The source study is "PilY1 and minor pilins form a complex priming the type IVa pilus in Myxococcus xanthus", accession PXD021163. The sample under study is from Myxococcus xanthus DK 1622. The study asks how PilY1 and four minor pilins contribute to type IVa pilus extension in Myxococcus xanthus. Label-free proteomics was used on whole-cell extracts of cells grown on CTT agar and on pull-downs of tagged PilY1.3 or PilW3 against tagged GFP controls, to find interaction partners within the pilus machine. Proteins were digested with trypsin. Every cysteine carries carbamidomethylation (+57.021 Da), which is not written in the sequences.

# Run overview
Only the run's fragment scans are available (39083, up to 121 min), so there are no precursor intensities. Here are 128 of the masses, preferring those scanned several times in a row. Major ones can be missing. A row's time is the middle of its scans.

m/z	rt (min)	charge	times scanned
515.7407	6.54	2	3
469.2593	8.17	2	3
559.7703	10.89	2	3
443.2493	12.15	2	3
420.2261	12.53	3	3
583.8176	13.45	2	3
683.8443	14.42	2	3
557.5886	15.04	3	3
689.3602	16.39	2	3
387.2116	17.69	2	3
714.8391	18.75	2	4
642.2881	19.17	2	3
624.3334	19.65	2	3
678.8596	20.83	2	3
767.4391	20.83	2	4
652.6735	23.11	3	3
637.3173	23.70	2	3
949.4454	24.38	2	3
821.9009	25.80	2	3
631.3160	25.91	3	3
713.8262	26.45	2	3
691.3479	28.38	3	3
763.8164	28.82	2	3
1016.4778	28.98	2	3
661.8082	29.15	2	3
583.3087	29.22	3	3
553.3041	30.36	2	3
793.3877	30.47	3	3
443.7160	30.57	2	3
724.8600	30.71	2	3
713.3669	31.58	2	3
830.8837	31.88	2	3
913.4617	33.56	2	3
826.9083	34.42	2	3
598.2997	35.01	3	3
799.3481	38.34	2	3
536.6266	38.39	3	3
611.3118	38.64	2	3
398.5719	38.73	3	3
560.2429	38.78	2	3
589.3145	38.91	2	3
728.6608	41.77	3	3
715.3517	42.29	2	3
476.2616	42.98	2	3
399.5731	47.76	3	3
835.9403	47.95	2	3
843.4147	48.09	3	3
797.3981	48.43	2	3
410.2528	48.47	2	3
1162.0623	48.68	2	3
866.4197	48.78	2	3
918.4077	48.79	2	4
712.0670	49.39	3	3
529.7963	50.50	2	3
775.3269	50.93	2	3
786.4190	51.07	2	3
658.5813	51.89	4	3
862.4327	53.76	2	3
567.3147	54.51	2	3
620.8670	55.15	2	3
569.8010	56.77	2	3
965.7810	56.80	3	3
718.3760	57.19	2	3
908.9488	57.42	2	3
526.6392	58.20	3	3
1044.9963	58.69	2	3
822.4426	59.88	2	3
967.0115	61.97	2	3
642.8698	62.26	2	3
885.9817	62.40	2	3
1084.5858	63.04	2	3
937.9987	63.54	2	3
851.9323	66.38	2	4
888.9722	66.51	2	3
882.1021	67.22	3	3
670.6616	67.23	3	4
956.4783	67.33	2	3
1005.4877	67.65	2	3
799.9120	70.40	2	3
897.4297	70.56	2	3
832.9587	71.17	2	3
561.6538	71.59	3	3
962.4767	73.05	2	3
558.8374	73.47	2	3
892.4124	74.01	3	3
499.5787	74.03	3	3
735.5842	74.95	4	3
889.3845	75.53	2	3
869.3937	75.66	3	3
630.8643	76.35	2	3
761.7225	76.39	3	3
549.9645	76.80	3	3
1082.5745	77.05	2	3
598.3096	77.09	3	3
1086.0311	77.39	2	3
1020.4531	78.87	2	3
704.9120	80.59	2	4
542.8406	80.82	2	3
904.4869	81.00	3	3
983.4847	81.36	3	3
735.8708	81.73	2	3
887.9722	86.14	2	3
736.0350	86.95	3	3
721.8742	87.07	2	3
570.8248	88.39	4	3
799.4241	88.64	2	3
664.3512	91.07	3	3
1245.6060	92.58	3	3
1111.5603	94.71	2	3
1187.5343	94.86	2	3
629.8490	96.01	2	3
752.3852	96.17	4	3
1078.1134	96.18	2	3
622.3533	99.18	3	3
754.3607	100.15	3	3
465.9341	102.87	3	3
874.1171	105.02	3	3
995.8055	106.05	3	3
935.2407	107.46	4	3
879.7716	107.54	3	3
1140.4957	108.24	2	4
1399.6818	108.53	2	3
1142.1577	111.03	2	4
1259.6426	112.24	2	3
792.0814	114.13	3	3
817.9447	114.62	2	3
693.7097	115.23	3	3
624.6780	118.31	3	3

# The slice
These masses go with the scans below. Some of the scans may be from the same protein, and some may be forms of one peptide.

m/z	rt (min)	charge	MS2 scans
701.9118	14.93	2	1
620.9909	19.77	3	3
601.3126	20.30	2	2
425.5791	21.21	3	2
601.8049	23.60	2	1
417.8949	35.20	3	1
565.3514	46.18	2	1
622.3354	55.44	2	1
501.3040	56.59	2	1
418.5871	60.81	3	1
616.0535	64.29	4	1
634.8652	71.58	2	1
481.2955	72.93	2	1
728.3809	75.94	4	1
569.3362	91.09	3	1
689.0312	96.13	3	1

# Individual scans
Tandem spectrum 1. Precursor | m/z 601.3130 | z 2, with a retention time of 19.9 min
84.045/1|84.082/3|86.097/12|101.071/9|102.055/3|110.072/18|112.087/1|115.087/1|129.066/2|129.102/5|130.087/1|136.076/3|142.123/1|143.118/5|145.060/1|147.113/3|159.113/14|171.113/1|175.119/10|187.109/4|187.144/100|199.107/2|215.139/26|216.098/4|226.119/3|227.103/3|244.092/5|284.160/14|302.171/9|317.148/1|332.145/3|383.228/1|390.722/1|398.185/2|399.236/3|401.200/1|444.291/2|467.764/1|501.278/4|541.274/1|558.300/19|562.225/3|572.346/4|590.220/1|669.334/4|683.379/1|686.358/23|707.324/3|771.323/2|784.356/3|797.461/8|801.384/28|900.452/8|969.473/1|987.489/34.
Peaks accounted for: {"y1 +R": 175.119, "y4 +PTQ": 501.278, "y5 +G": 558.300, "y6 +Q": 686.358, "y7 +D": 801.384, "y7(2+)": 401.200, "y8 +V": 900.452, "y9 +S": 987.489, "b2 +TI": 215.139, "b3 +S": 302.171, "y5-NH3": 541.274, "y6-NH3": 669.334, "y7-NH3": 784.356, "y9-H2O": 969.473, "b3-H2O": 284.160, "b4-H2O": 383.228, "a2": 187.144, "int(SV-CO)": 159.113, "int(PT-CO)": 171.113, "int(SV)": 187.109, "int(PT)": 199.107, "int(DQ-CO)": 216.098, "int(DQ)": 244.092, "imm(Q-NH3)": 84.045, "imm(L/I)": 86.097, "imm(Q)": 101.071, "imm(R-NH3)": 112.087}
Proposed peptide: TISVDQGPTQR (confident, 99%)
From: Large ribosomal subunit protein uL22 (rplV, Q1D770)

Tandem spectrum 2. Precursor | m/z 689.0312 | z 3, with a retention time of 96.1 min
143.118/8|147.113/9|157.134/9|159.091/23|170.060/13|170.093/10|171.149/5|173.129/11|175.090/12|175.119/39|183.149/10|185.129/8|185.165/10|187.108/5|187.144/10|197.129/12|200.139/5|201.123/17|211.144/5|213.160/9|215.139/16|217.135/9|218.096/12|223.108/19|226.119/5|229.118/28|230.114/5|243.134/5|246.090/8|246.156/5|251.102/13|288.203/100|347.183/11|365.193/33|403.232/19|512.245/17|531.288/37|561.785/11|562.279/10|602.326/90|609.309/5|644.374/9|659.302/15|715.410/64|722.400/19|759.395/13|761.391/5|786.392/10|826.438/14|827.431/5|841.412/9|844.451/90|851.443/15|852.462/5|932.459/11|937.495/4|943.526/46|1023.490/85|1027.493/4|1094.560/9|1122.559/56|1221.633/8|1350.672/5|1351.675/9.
Peaks accounted for: {"y1 +R": 175.119, "y2 +L": 288.203, "y3 +D": 403.232, "y4 +Q": 531.288, "y5 +A": 602.326, "y6 +L": 715.410, "y7 +E": 844.451, "y8 +V": 943.526, "b3 +NLH": 365.193, "b5 +PF": 609.309, "b6 +L": 722.400, "b7 +E": 851.443, "b9 +GD": 1023.490, "b9(2+)": 512.245, "b10 +V": 1122.559, "b10(2+)": 561.785, "b11 +V": 1221.633, "b12 +E": 1350.672, "y7-H2O": 826.438, "y7-NH3": 827.431, "b3-H2O": 347.183, "a2": 200.139, "a10": 1094.560, "int(LA-CO)": 157.134, "int(LA)": 185.129, "int(VE-CO)": 201.123, "int(LE-CO)": 215.139, "int(VE)": 229.118, "int(LE)": 243.134, "int(PFLEGD)": 659.302}
Proposed peptide: NLHPFLEGDVVELAQDLR (confident, 99%)
From: Metallo-beta-lactamase domain-containing protein (MXAN_5174, Q1D1Z6)

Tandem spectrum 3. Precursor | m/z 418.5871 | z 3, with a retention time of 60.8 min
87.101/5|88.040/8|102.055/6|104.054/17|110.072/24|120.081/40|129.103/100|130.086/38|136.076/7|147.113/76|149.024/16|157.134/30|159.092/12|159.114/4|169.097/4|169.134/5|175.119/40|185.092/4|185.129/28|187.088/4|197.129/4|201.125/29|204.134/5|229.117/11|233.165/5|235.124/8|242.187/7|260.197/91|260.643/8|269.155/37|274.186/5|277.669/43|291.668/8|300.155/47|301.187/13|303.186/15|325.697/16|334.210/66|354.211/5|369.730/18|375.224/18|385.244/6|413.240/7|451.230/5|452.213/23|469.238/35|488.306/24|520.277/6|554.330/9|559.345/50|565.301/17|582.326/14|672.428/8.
Peaks accounted for: {"y1 +K": 147.113, "y2 +L": 260.197, "y4 +N[+0.9840]I": 488.306, "y6 +AL": 672.428, "b6": 582.326, "b6(2+)": 291.668, "b11(2+)": 554.330, "y1-H2O": 129.103, "y1-NH3": 130.086, "y2-H2O": 242.187, "b2-NH3": 169.097, "b6-NH3": 565.301, "int(VEA)": 300.155, "int(ALN[+0.9840]I)": 413.240, "imm(E)": 102.055}
Proposed peptide: GKPVEAALN[+0.9840]ILK (likely, 65%)
From: Large ribosomal subunit protein uL22 (rplV, Q1D770), if the peptide is right

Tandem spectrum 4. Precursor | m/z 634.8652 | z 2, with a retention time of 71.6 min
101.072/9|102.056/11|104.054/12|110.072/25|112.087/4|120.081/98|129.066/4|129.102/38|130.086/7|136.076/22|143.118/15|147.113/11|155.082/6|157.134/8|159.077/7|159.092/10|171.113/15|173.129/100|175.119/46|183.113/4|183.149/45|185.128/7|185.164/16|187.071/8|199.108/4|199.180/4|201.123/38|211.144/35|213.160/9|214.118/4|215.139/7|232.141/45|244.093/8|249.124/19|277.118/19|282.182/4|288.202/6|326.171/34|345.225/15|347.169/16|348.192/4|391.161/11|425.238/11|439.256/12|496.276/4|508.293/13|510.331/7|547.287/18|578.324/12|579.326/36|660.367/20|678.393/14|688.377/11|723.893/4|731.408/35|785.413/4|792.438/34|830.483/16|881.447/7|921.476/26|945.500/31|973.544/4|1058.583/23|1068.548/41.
Peaks accounted for: {"y1 +R": 175.119, "y2 +G": 232.141, "y3 +D": 347.169, "y5 +TV": 547.287, "y6 +L": 660.367, "y7 +A": 731.408, "y8 +V": 830.483, "y9 +D": 945.500, "y10 +L": 1058.583, "y11(2+) +P": 578.324, "b2 +LP": 211.144, "b4 +LD": 439.256, "a2": 183.149, "int(PLD)": 326.171, "int(PLDV)": 425.238, "int(PLDVA)": 496.276, "imm(R-NH3)": 112.087}
Proposed peptide: LPLDVALTVDGR (confident, 99%)
From: Aminopeptidase N (MXAN_0644, Q1DEL1)
Probable co-eluting peptide: SIFENVAYGLR/2 at m/z 634.84, with b2 201.123, y2 288.202, y3 345.225, b3 348.192, y5 579.326, y6 678.393, y7 792.438, y8 921.476, y9 1068.548

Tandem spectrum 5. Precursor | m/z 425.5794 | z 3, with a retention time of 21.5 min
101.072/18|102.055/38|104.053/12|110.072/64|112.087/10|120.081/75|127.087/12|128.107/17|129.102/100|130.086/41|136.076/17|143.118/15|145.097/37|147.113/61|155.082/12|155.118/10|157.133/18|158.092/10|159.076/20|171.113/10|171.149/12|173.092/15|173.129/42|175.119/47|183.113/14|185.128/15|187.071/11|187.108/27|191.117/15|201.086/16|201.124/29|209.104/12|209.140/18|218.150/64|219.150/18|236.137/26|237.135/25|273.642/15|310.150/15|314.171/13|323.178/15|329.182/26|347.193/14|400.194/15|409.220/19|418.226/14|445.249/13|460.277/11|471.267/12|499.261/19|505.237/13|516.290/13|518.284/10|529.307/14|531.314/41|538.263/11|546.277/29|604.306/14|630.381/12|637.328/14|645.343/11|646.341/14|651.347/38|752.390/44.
Peaks accounted for: {"y1 +K": 147.113, "y2 +A": 218.150, "y3 +E": 347.193, "y4 +A": 418.226, "y5 +L": 531.314, "y6 +V": 630.381, "b2 +TA": 173.092, "b3 +H": 310.150, "b4 +V": 409.220, "b5 +H": 546.277, "b5(2+)": 273.642, "b6 +V": 645.343, "b6(2+)": 323.178, "y1-H2O": 129.102, "y1-NH3": 130.086, "y2-NH3": 201.124, "y3-H2O": 329.182, "b2-H2O": 155.082, "b6-H2O(2+)": 314.171, "a2": 145.097, "a5": 518.284, "imm(E)": 102.055, "imm(H)": 110.072}
Proposed peptide: TAHVHVVLAEAK (confident, 99%)
From: Large ribosomal subunit protein uL22 (rplV, Q1D770)

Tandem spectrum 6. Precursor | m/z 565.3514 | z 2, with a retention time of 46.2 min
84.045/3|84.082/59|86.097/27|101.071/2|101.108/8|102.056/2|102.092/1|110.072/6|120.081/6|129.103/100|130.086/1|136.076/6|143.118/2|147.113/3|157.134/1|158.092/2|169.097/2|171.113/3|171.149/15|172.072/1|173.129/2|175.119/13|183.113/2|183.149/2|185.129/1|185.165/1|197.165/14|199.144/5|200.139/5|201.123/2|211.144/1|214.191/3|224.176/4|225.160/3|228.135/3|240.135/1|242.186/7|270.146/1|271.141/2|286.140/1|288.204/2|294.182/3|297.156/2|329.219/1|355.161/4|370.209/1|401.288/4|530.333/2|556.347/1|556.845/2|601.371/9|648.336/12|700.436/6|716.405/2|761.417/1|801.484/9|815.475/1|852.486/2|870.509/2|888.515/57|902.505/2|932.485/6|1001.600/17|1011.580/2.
Peaks accounted for: {"y1 +R": 175.119, "y2 +I": 288.204, "y3 +L": 401.288, "y4 +E": 530.333, "y5 +A": 601.371, "y6 +V": 700.436, "y7 +T": 801.484, "y8 +S": 888.515, "y9 +I": 1001.600, "b2 +KI": 242.186, "b3 +S": 329.219, "y1-NH3": 158.092, "y8-H2O": 870.509, "b2-H2O": 224.176, "b2-NH3": 225.160, "a1": 101.108, "a2": 214.191, "precursor-H2O(2+)": 556.347, "imm(E-H2O)": 84.045, "imm(K-NH3)": 84.082, "imm(L/I)": 86.097, "imm(E)": 102.056}
Proposed peptide: KISTVAELIR (confident, 99%)
From: Large ribosomal subunit protein uL22 (rplV, Q1D770)

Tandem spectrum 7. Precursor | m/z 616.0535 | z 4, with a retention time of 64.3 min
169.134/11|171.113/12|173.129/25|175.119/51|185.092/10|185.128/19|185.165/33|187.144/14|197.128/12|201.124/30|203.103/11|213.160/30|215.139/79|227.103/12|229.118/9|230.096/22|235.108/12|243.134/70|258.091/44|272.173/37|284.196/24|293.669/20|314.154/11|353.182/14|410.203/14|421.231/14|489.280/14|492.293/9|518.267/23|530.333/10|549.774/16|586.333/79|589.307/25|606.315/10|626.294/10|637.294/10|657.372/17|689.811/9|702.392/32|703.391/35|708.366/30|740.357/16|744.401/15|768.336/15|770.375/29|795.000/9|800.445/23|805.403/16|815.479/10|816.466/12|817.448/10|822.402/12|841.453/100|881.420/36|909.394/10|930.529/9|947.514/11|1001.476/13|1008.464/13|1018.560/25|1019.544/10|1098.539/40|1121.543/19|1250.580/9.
Peaks accounted for: {"y1 +R": 175.119, "y4 +SQV": 489.280, "y5 +P": 586.333, "y5(2+)": 293.669, "y6 +A": 657.372, "y7 +S": 744.401, "y8 +P": 841.453, "y8(2+)": 421.231, "y9 +C": 1001.476, "y10 +P": 1098.539, "y10(2+)": 549.774, "y11(2+) +L": 606.315, "y20(3+)": 740.357, "b2 +LE": 243.134, "b11": 1250.580, "a2": 215.139, "int(PSAP)": 353.182}
Proposed peptide: LEVTDAEHAFHLPCPSAPSQVR (probable, 90%)
From: Aminopeptidase N (MXAN_0644, Q1DEL1)

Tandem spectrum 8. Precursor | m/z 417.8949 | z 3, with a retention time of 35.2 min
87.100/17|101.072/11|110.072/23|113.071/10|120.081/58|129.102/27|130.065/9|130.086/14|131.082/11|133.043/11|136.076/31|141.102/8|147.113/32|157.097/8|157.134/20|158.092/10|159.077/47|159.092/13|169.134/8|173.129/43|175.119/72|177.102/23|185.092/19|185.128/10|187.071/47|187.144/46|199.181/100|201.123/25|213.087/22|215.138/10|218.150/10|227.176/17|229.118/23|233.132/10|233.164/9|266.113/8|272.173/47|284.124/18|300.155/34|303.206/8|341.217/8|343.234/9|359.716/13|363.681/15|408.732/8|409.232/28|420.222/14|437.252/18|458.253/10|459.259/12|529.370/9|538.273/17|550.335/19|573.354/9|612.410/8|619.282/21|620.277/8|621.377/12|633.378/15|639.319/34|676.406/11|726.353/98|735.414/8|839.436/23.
Peaks accounted for: {"y1 +R": 175.119, "y2 +P": 272.173, "y3 +H": 409.232, "y4 +E": 538.273, "y5 +T": 639.319, "y6 +S": 726.353, "y6(2+)": 363.681, "y7 +L": 839.436, "y7(2+)": 420.222, "b2 +LL": 227.176, "y1-NH3": 158.092, "a2": 199.181, "int(LDA)": 300.155, "imm(H)": 110.072}
Proposed peptide: LLDALSTEHPR (confident, 99%)
From: Aminopeptidase N (MXAN_0644, Q1DEL1)

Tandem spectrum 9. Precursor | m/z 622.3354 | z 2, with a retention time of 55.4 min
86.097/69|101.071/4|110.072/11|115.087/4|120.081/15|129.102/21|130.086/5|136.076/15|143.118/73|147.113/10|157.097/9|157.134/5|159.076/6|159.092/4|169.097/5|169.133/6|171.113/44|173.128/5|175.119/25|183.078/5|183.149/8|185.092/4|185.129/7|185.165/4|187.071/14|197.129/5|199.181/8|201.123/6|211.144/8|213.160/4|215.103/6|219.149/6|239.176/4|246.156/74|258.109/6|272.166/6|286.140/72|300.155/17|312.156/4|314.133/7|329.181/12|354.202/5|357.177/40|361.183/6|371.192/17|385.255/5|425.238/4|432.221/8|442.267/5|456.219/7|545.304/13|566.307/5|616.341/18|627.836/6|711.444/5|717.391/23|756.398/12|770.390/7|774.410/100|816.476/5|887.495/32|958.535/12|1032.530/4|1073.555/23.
Peaks accounted for: {"y1 +R": 175.119, "y2 +A": 246.156, "y3 +D": 361.183, "y4 +A": 432.221, "y5 +L": 545.304, "y6 +A": 616.341, "y7 +T": 717.391, "y8 +G": 774.410, "y9 +L": 887.495, "y10 +A": 958.535, "y11 +D": 1073.555, "b2 +AV": 171.113, "b3 +D": 286.140, "b4 +A": 357.177, "y8-H2O": 756.398, "a2": 143.118, "a4": 329.181, "int(AL-CO)": 157.134, "int(GT)": 159.076, "int(AL)": 185.129, "int(DA)": 187.071, "int(VD)": 215.103, "int(ADA)": 258.109, "int(DAL)": 300.155, "int(ALAD)": 371.192, "imm(L/I)": 86.097}
Proposed peptide: AVDALGTALADAR (confident, 99%)
From: Aminopeptidase N (MXAN_0644, Q1DEL1)

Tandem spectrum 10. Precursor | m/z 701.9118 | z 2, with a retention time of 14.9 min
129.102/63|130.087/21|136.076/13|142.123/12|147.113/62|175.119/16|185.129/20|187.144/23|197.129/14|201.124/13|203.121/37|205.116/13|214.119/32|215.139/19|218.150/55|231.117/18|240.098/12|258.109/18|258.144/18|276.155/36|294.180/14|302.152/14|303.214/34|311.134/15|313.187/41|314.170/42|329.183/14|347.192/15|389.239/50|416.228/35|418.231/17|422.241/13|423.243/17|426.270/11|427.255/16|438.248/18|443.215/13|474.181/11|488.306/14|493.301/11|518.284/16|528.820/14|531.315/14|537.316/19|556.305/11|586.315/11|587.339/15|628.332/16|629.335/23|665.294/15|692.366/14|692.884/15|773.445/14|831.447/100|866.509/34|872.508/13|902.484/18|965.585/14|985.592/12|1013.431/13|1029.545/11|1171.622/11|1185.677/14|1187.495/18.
Against scan 5, the neutral mass is about 128.09 Da heavier. Shared peaks include scan 5's y1, y2, y3, y4 and y5. Moved by the same mass: that scan's b3 to 438.248 (b4 here), b4 to 537.316 (b5 here), b6 to 773.445 (b7 here).
Peaks accounted for: {"y1 +K": 147.113, "y2 +A": 218.150, "y3 +E": 347.192, "y4 +A": 418.231, "y5 +L": 531.315, "y8 +HVV": 866.509, "y9 +V": 965.585, "y11(2+) +AH": 587.339, "b4": 438.248, "b5 +V": 537.316, "b7 +HV": 773.445, "b8 +V": 872.508, "b9 +L": 985.592, "b9(2+)": 493.301, "b10(2+) +A": 528.820, "b11 +E": 1185.677, "y1-H2O": 129.102, "y1-NH3": 130.087, "y2-NH3": 201.124, "y3-H2O": 329.183, "int(LAE)": 314.170}
Proposed peptide: KTAHVHVVLAEAK (confident, 99%)
From: Large ribosomal subunit protein uL22 (rplV, Q1D770)

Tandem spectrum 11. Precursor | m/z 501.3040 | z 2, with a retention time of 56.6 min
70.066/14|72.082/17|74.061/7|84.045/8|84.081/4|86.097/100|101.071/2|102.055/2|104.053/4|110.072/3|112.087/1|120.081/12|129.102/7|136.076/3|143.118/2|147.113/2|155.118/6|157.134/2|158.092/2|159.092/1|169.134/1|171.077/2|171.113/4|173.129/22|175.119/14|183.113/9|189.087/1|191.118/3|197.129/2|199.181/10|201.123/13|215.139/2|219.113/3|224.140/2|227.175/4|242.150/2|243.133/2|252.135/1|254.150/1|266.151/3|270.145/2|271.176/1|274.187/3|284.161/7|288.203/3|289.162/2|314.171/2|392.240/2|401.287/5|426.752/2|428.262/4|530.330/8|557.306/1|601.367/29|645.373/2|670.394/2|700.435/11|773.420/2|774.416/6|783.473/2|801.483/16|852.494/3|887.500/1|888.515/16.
Against scan 6, the neutral mass is about 128.09 Da lighter. Recurring here: scan 6's y1, y2, y3, y4, y5, y6, y7 and y8. Moved by the same mass: that scan's b3 to 201.123 (b2 here).
Peaks accounted for: {"y1 +R": 175.119, "y2 +I": 288.203, "y3 +L": 401.287, "y4 +E": 530.330, "y5 +A": 601.367, "y6 +V": 700.435, "y7 +T": 801.483, "y8 +S": 888.515, "b2 +IS": 201.123, "y1-NH3": 158.092, "y2-NH3": 271.176, "y7-H2O": 783.473, "y7-H2O(2+)": 392.240, "b2-H2O": 183.113, "b3-H2O": 284.161, "a2": 173.129, "int(VA-CO)": 143.118, "int(ST-H2O)": 171.077, "int(VA)": 171.113, "int(ST)": 189.087, "int(LI-CO)": 199.181, "int(EL-CO)": 215.139, "int(LI)": 227.175, "int(EL)": 243.133, "int(AEL)": 314.171, "imm(V)": 72.082, "imm(T)": 74.061, "imm(E-H2O)": 84.045, "imm(L/I)": 86.097, "imm(E)": 102.055, "imm(R-NH3)": 112.087}
Proposed peptide: ISTVAELIR (confident, 99%)
From: Large ribosomal subunit protein uL22 (rplV, Q1D770)

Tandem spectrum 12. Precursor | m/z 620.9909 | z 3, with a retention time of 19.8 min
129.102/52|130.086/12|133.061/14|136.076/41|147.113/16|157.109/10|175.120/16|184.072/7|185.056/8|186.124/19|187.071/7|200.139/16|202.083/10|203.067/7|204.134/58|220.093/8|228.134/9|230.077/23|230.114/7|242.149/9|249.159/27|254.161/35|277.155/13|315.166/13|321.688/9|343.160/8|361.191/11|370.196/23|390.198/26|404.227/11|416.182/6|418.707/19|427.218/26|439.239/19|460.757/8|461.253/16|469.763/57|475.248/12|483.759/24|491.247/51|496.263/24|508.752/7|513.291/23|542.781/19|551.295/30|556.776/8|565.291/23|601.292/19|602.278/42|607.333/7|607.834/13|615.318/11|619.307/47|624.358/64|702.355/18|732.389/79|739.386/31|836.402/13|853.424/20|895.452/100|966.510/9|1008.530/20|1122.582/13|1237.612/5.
Peaks accounted for: none
Proposed peptide: not identified

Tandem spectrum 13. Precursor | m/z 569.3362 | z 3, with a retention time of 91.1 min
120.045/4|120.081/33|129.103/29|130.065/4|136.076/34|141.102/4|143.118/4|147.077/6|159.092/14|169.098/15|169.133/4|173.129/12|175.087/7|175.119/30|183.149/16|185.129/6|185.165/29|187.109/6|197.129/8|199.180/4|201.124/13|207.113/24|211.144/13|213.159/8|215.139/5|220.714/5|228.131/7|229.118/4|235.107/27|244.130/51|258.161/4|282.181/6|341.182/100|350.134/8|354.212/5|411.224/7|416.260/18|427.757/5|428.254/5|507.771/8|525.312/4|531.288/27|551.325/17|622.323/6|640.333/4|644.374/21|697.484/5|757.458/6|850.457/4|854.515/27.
Peaks accounted for: {"y1 +R": 175.119, "y4 +AVA": 416.260, "y5 +D": 531.288, "y6 +L": 644.374, "y7 +L": 757.458, "y8 +P": 854.515, "y8(2+)": 427.757, "b2 +LV": 213.159, "a2": 185.165, "int(PAL)": 282.181, "int(PALE)": 411.224, "int(PALEQT)": 640.333}
Proposed peptide: LVPALEQTPLLDAVAR (probable, 90%)
From: Aminopeptidase N (MXAN_0644, Q1DEL1)

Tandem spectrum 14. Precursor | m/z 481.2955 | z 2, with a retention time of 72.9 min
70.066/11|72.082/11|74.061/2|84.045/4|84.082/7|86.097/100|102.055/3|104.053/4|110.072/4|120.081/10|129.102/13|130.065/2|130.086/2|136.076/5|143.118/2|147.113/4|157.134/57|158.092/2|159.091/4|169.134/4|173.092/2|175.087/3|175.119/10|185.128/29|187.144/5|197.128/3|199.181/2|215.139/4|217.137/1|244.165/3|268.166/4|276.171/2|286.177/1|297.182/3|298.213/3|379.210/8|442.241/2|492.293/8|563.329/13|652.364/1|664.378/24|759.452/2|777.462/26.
Peaks accounted for: {"y1 +R": 175.119, "y3 +GF": 379.210, "y4 +L": 492.293, "y5 +A": 563.329, "y6 +T": 664.378, "y7 +L": 777.462, "b2 +AI": 185.128, "b3 +L": 298.213, "y1-NH3": 158.092, "y7-H2O": 759.452, "a2": 157.134, "int(TA)": 173.092, "int(LT-CO)": 187.144, "int(LT-H2O)": 197.128, "int(LT)": 215.139, "int(LTA-H2O)": 268.166, "int(LTA)": 286.177, "imm(T)": 74.061, "imm(L/I)": 86.097, "imm(F)": 120.081}
Proposed peptide: AILTALGFR (confident, 99%)
From: Metallo-beta-lactamase domain-containing protein (MXAN_5174, Q1D1Z6)

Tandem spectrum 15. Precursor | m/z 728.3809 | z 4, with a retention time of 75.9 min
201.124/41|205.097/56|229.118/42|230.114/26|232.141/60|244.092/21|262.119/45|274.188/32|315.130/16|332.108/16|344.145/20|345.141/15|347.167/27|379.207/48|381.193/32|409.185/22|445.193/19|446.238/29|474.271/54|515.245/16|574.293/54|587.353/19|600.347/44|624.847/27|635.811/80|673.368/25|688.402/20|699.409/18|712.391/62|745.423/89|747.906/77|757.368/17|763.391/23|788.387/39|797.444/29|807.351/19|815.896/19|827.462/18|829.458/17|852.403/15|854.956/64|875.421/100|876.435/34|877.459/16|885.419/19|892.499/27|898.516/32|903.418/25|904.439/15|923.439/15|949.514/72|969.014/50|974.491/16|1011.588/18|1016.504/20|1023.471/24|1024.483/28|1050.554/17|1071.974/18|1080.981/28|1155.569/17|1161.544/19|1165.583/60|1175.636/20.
Peaks accounted for: {"y2 +GR": 232.141, "y3 +D": 347.167, "y4 +V": 446.238, "y5 +Q": 574.293, "y6 +V": 673.368, "y7 +D": 788.387, "y8 +S": 875.421, "y9 +V": 974.491, "b9(2+)": 474.271, "b13(2+)": 712.391, "b14(2+) +A": 747.906, "b15(2+) +V": 797.444, "b16(2+) +D": 854.956, "b18(2+) +LD": 969.014, "y19-NH3(2+)": 1024.483, "b8-NH3": 829.458, "int(DLD)": 344.145}
Proposed peptide: VSAVRPVHTLTFDAVDLDVSDVQVDGR (confident, 99%)
From: Aminopeptidase N (MXAN_0644, Q1DEL1)

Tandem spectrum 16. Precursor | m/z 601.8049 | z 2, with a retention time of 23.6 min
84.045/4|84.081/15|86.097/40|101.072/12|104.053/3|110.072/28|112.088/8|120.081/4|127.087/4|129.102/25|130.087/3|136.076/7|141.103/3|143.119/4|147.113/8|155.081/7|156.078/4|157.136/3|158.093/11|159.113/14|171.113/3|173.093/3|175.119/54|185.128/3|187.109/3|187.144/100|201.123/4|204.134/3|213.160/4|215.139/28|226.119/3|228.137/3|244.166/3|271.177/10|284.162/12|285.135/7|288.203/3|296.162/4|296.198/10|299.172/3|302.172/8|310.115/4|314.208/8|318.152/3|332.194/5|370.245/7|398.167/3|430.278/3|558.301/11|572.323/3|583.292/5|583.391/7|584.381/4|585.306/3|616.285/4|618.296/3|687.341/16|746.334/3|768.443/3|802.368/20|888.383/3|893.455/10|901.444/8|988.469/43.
Compared with scan 1, the neutral mass is about 0.98 Da heavier. Recurring here: that scan's b2, b3, y1 and y5. Moved by the same mass: that scan's y6 to 687.341, y7 to 802.368, y8 to 901.444, y9 to 988.469.
Peaks accounted for: {"y1 +R": 175.119, "y5": 558.301, "y6 +Q[+0.9840]": 687.341, "y7 +D": 802.368, "y8 +V": 901.444, "y9 +S": 988.469, "b2 +TI": 215.139, "b3 +S": 302.172, "y1-NH3": 158.093, "b3-H2O": 284.162, "a2": 187.144, "int(GP-CO)": 127.087, "int(GP)": 155.081, "int(SV-CO)": 159.113, "int(SV)": 187.109, "int(IS)": 201.123, "imm(Q-NH3)": 84.045, "imm(L/I)": 86.097, "imm(Q)": 101.072, "imm(R-NH3)": 112.088}
Proposed peptide: TISVDQ[+0.9840]GPTQR (confident, 98%)
From: Large ribosomal subunit protein uL22 (rplV, Q1D770)

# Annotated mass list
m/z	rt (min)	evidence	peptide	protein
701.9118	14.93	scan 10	KTAHVHVVLAEAK	rplV
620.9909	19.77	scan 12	no label	-
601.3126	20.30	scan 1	TISVDQGPTQR	rplV
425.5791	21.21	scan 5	TAHVHVVLAEAK	rplV
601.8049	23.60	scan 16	TISVDQ[+0.9840]GPTQR	rplV
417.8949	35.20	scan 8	LLDALSTEHPR	Aminopeptidase N (Q1DEL1)
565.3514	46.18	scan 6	KISTVAELIR	rplV
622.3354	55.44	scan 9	AVDALGTALADAR	Aminopeptidase N (Q1DEL1)
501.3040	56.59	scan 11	ISTVAELIR	rplV
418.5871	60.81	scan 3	GKPVEAALN[+0.9840]ILK (uncertain)	rplV, if the peptide is right
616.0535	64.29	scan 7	LEVTDAEHAFHLPCPSAPSQVR	Aminopeptidase N (Q1DEL1)
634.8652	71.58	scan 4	LPLDVALTVDGR	Aminopeptidase N (Q1DEL1)
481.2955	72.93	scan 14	AILTALGFR	Metallo-beta-lactamase domain-containing protein (Q1D1Z6)
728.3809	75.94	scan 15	VSAVRPVHTLTFDAVDLDVSDVQVDGR	Aminopeptidase N (Q1DEL1)
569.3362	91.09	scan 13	LVPALEQTPLLDAVAR	Aminopeptidase N (Q1DEL1)
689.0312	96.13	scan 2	NLHPFLEGDVVELAQDLR	Metallo-beta-lactamase domain-containing protein (Q1D1Z6)

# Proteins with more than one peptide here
- Scans 1, 5, 6, 10, 11 and 16: 5 peptides of Large ribosomal subunit protein uL22 (rplV, Q1D770). These scans cover residues 16-25, 75-85 and 101-113 of its 114 residues. Scan 3 may belong here too.
- Scans 2 and 14: 2 peptides of Metallo-beta-lactamase domain-containing protein (MXAN_5174, Q1D1Z6). These scans cover residues 96-122 of its 565 residues.
- Scans 4, 7, 8, 9, 13 and 15: 6 peptides of Aminopeptidase N (MXAN_0644, Q1DEL1). These scans cover residues 62-88, 495-506, 512-533, 581-593, 618-628 and 780-795 of its 882 residues.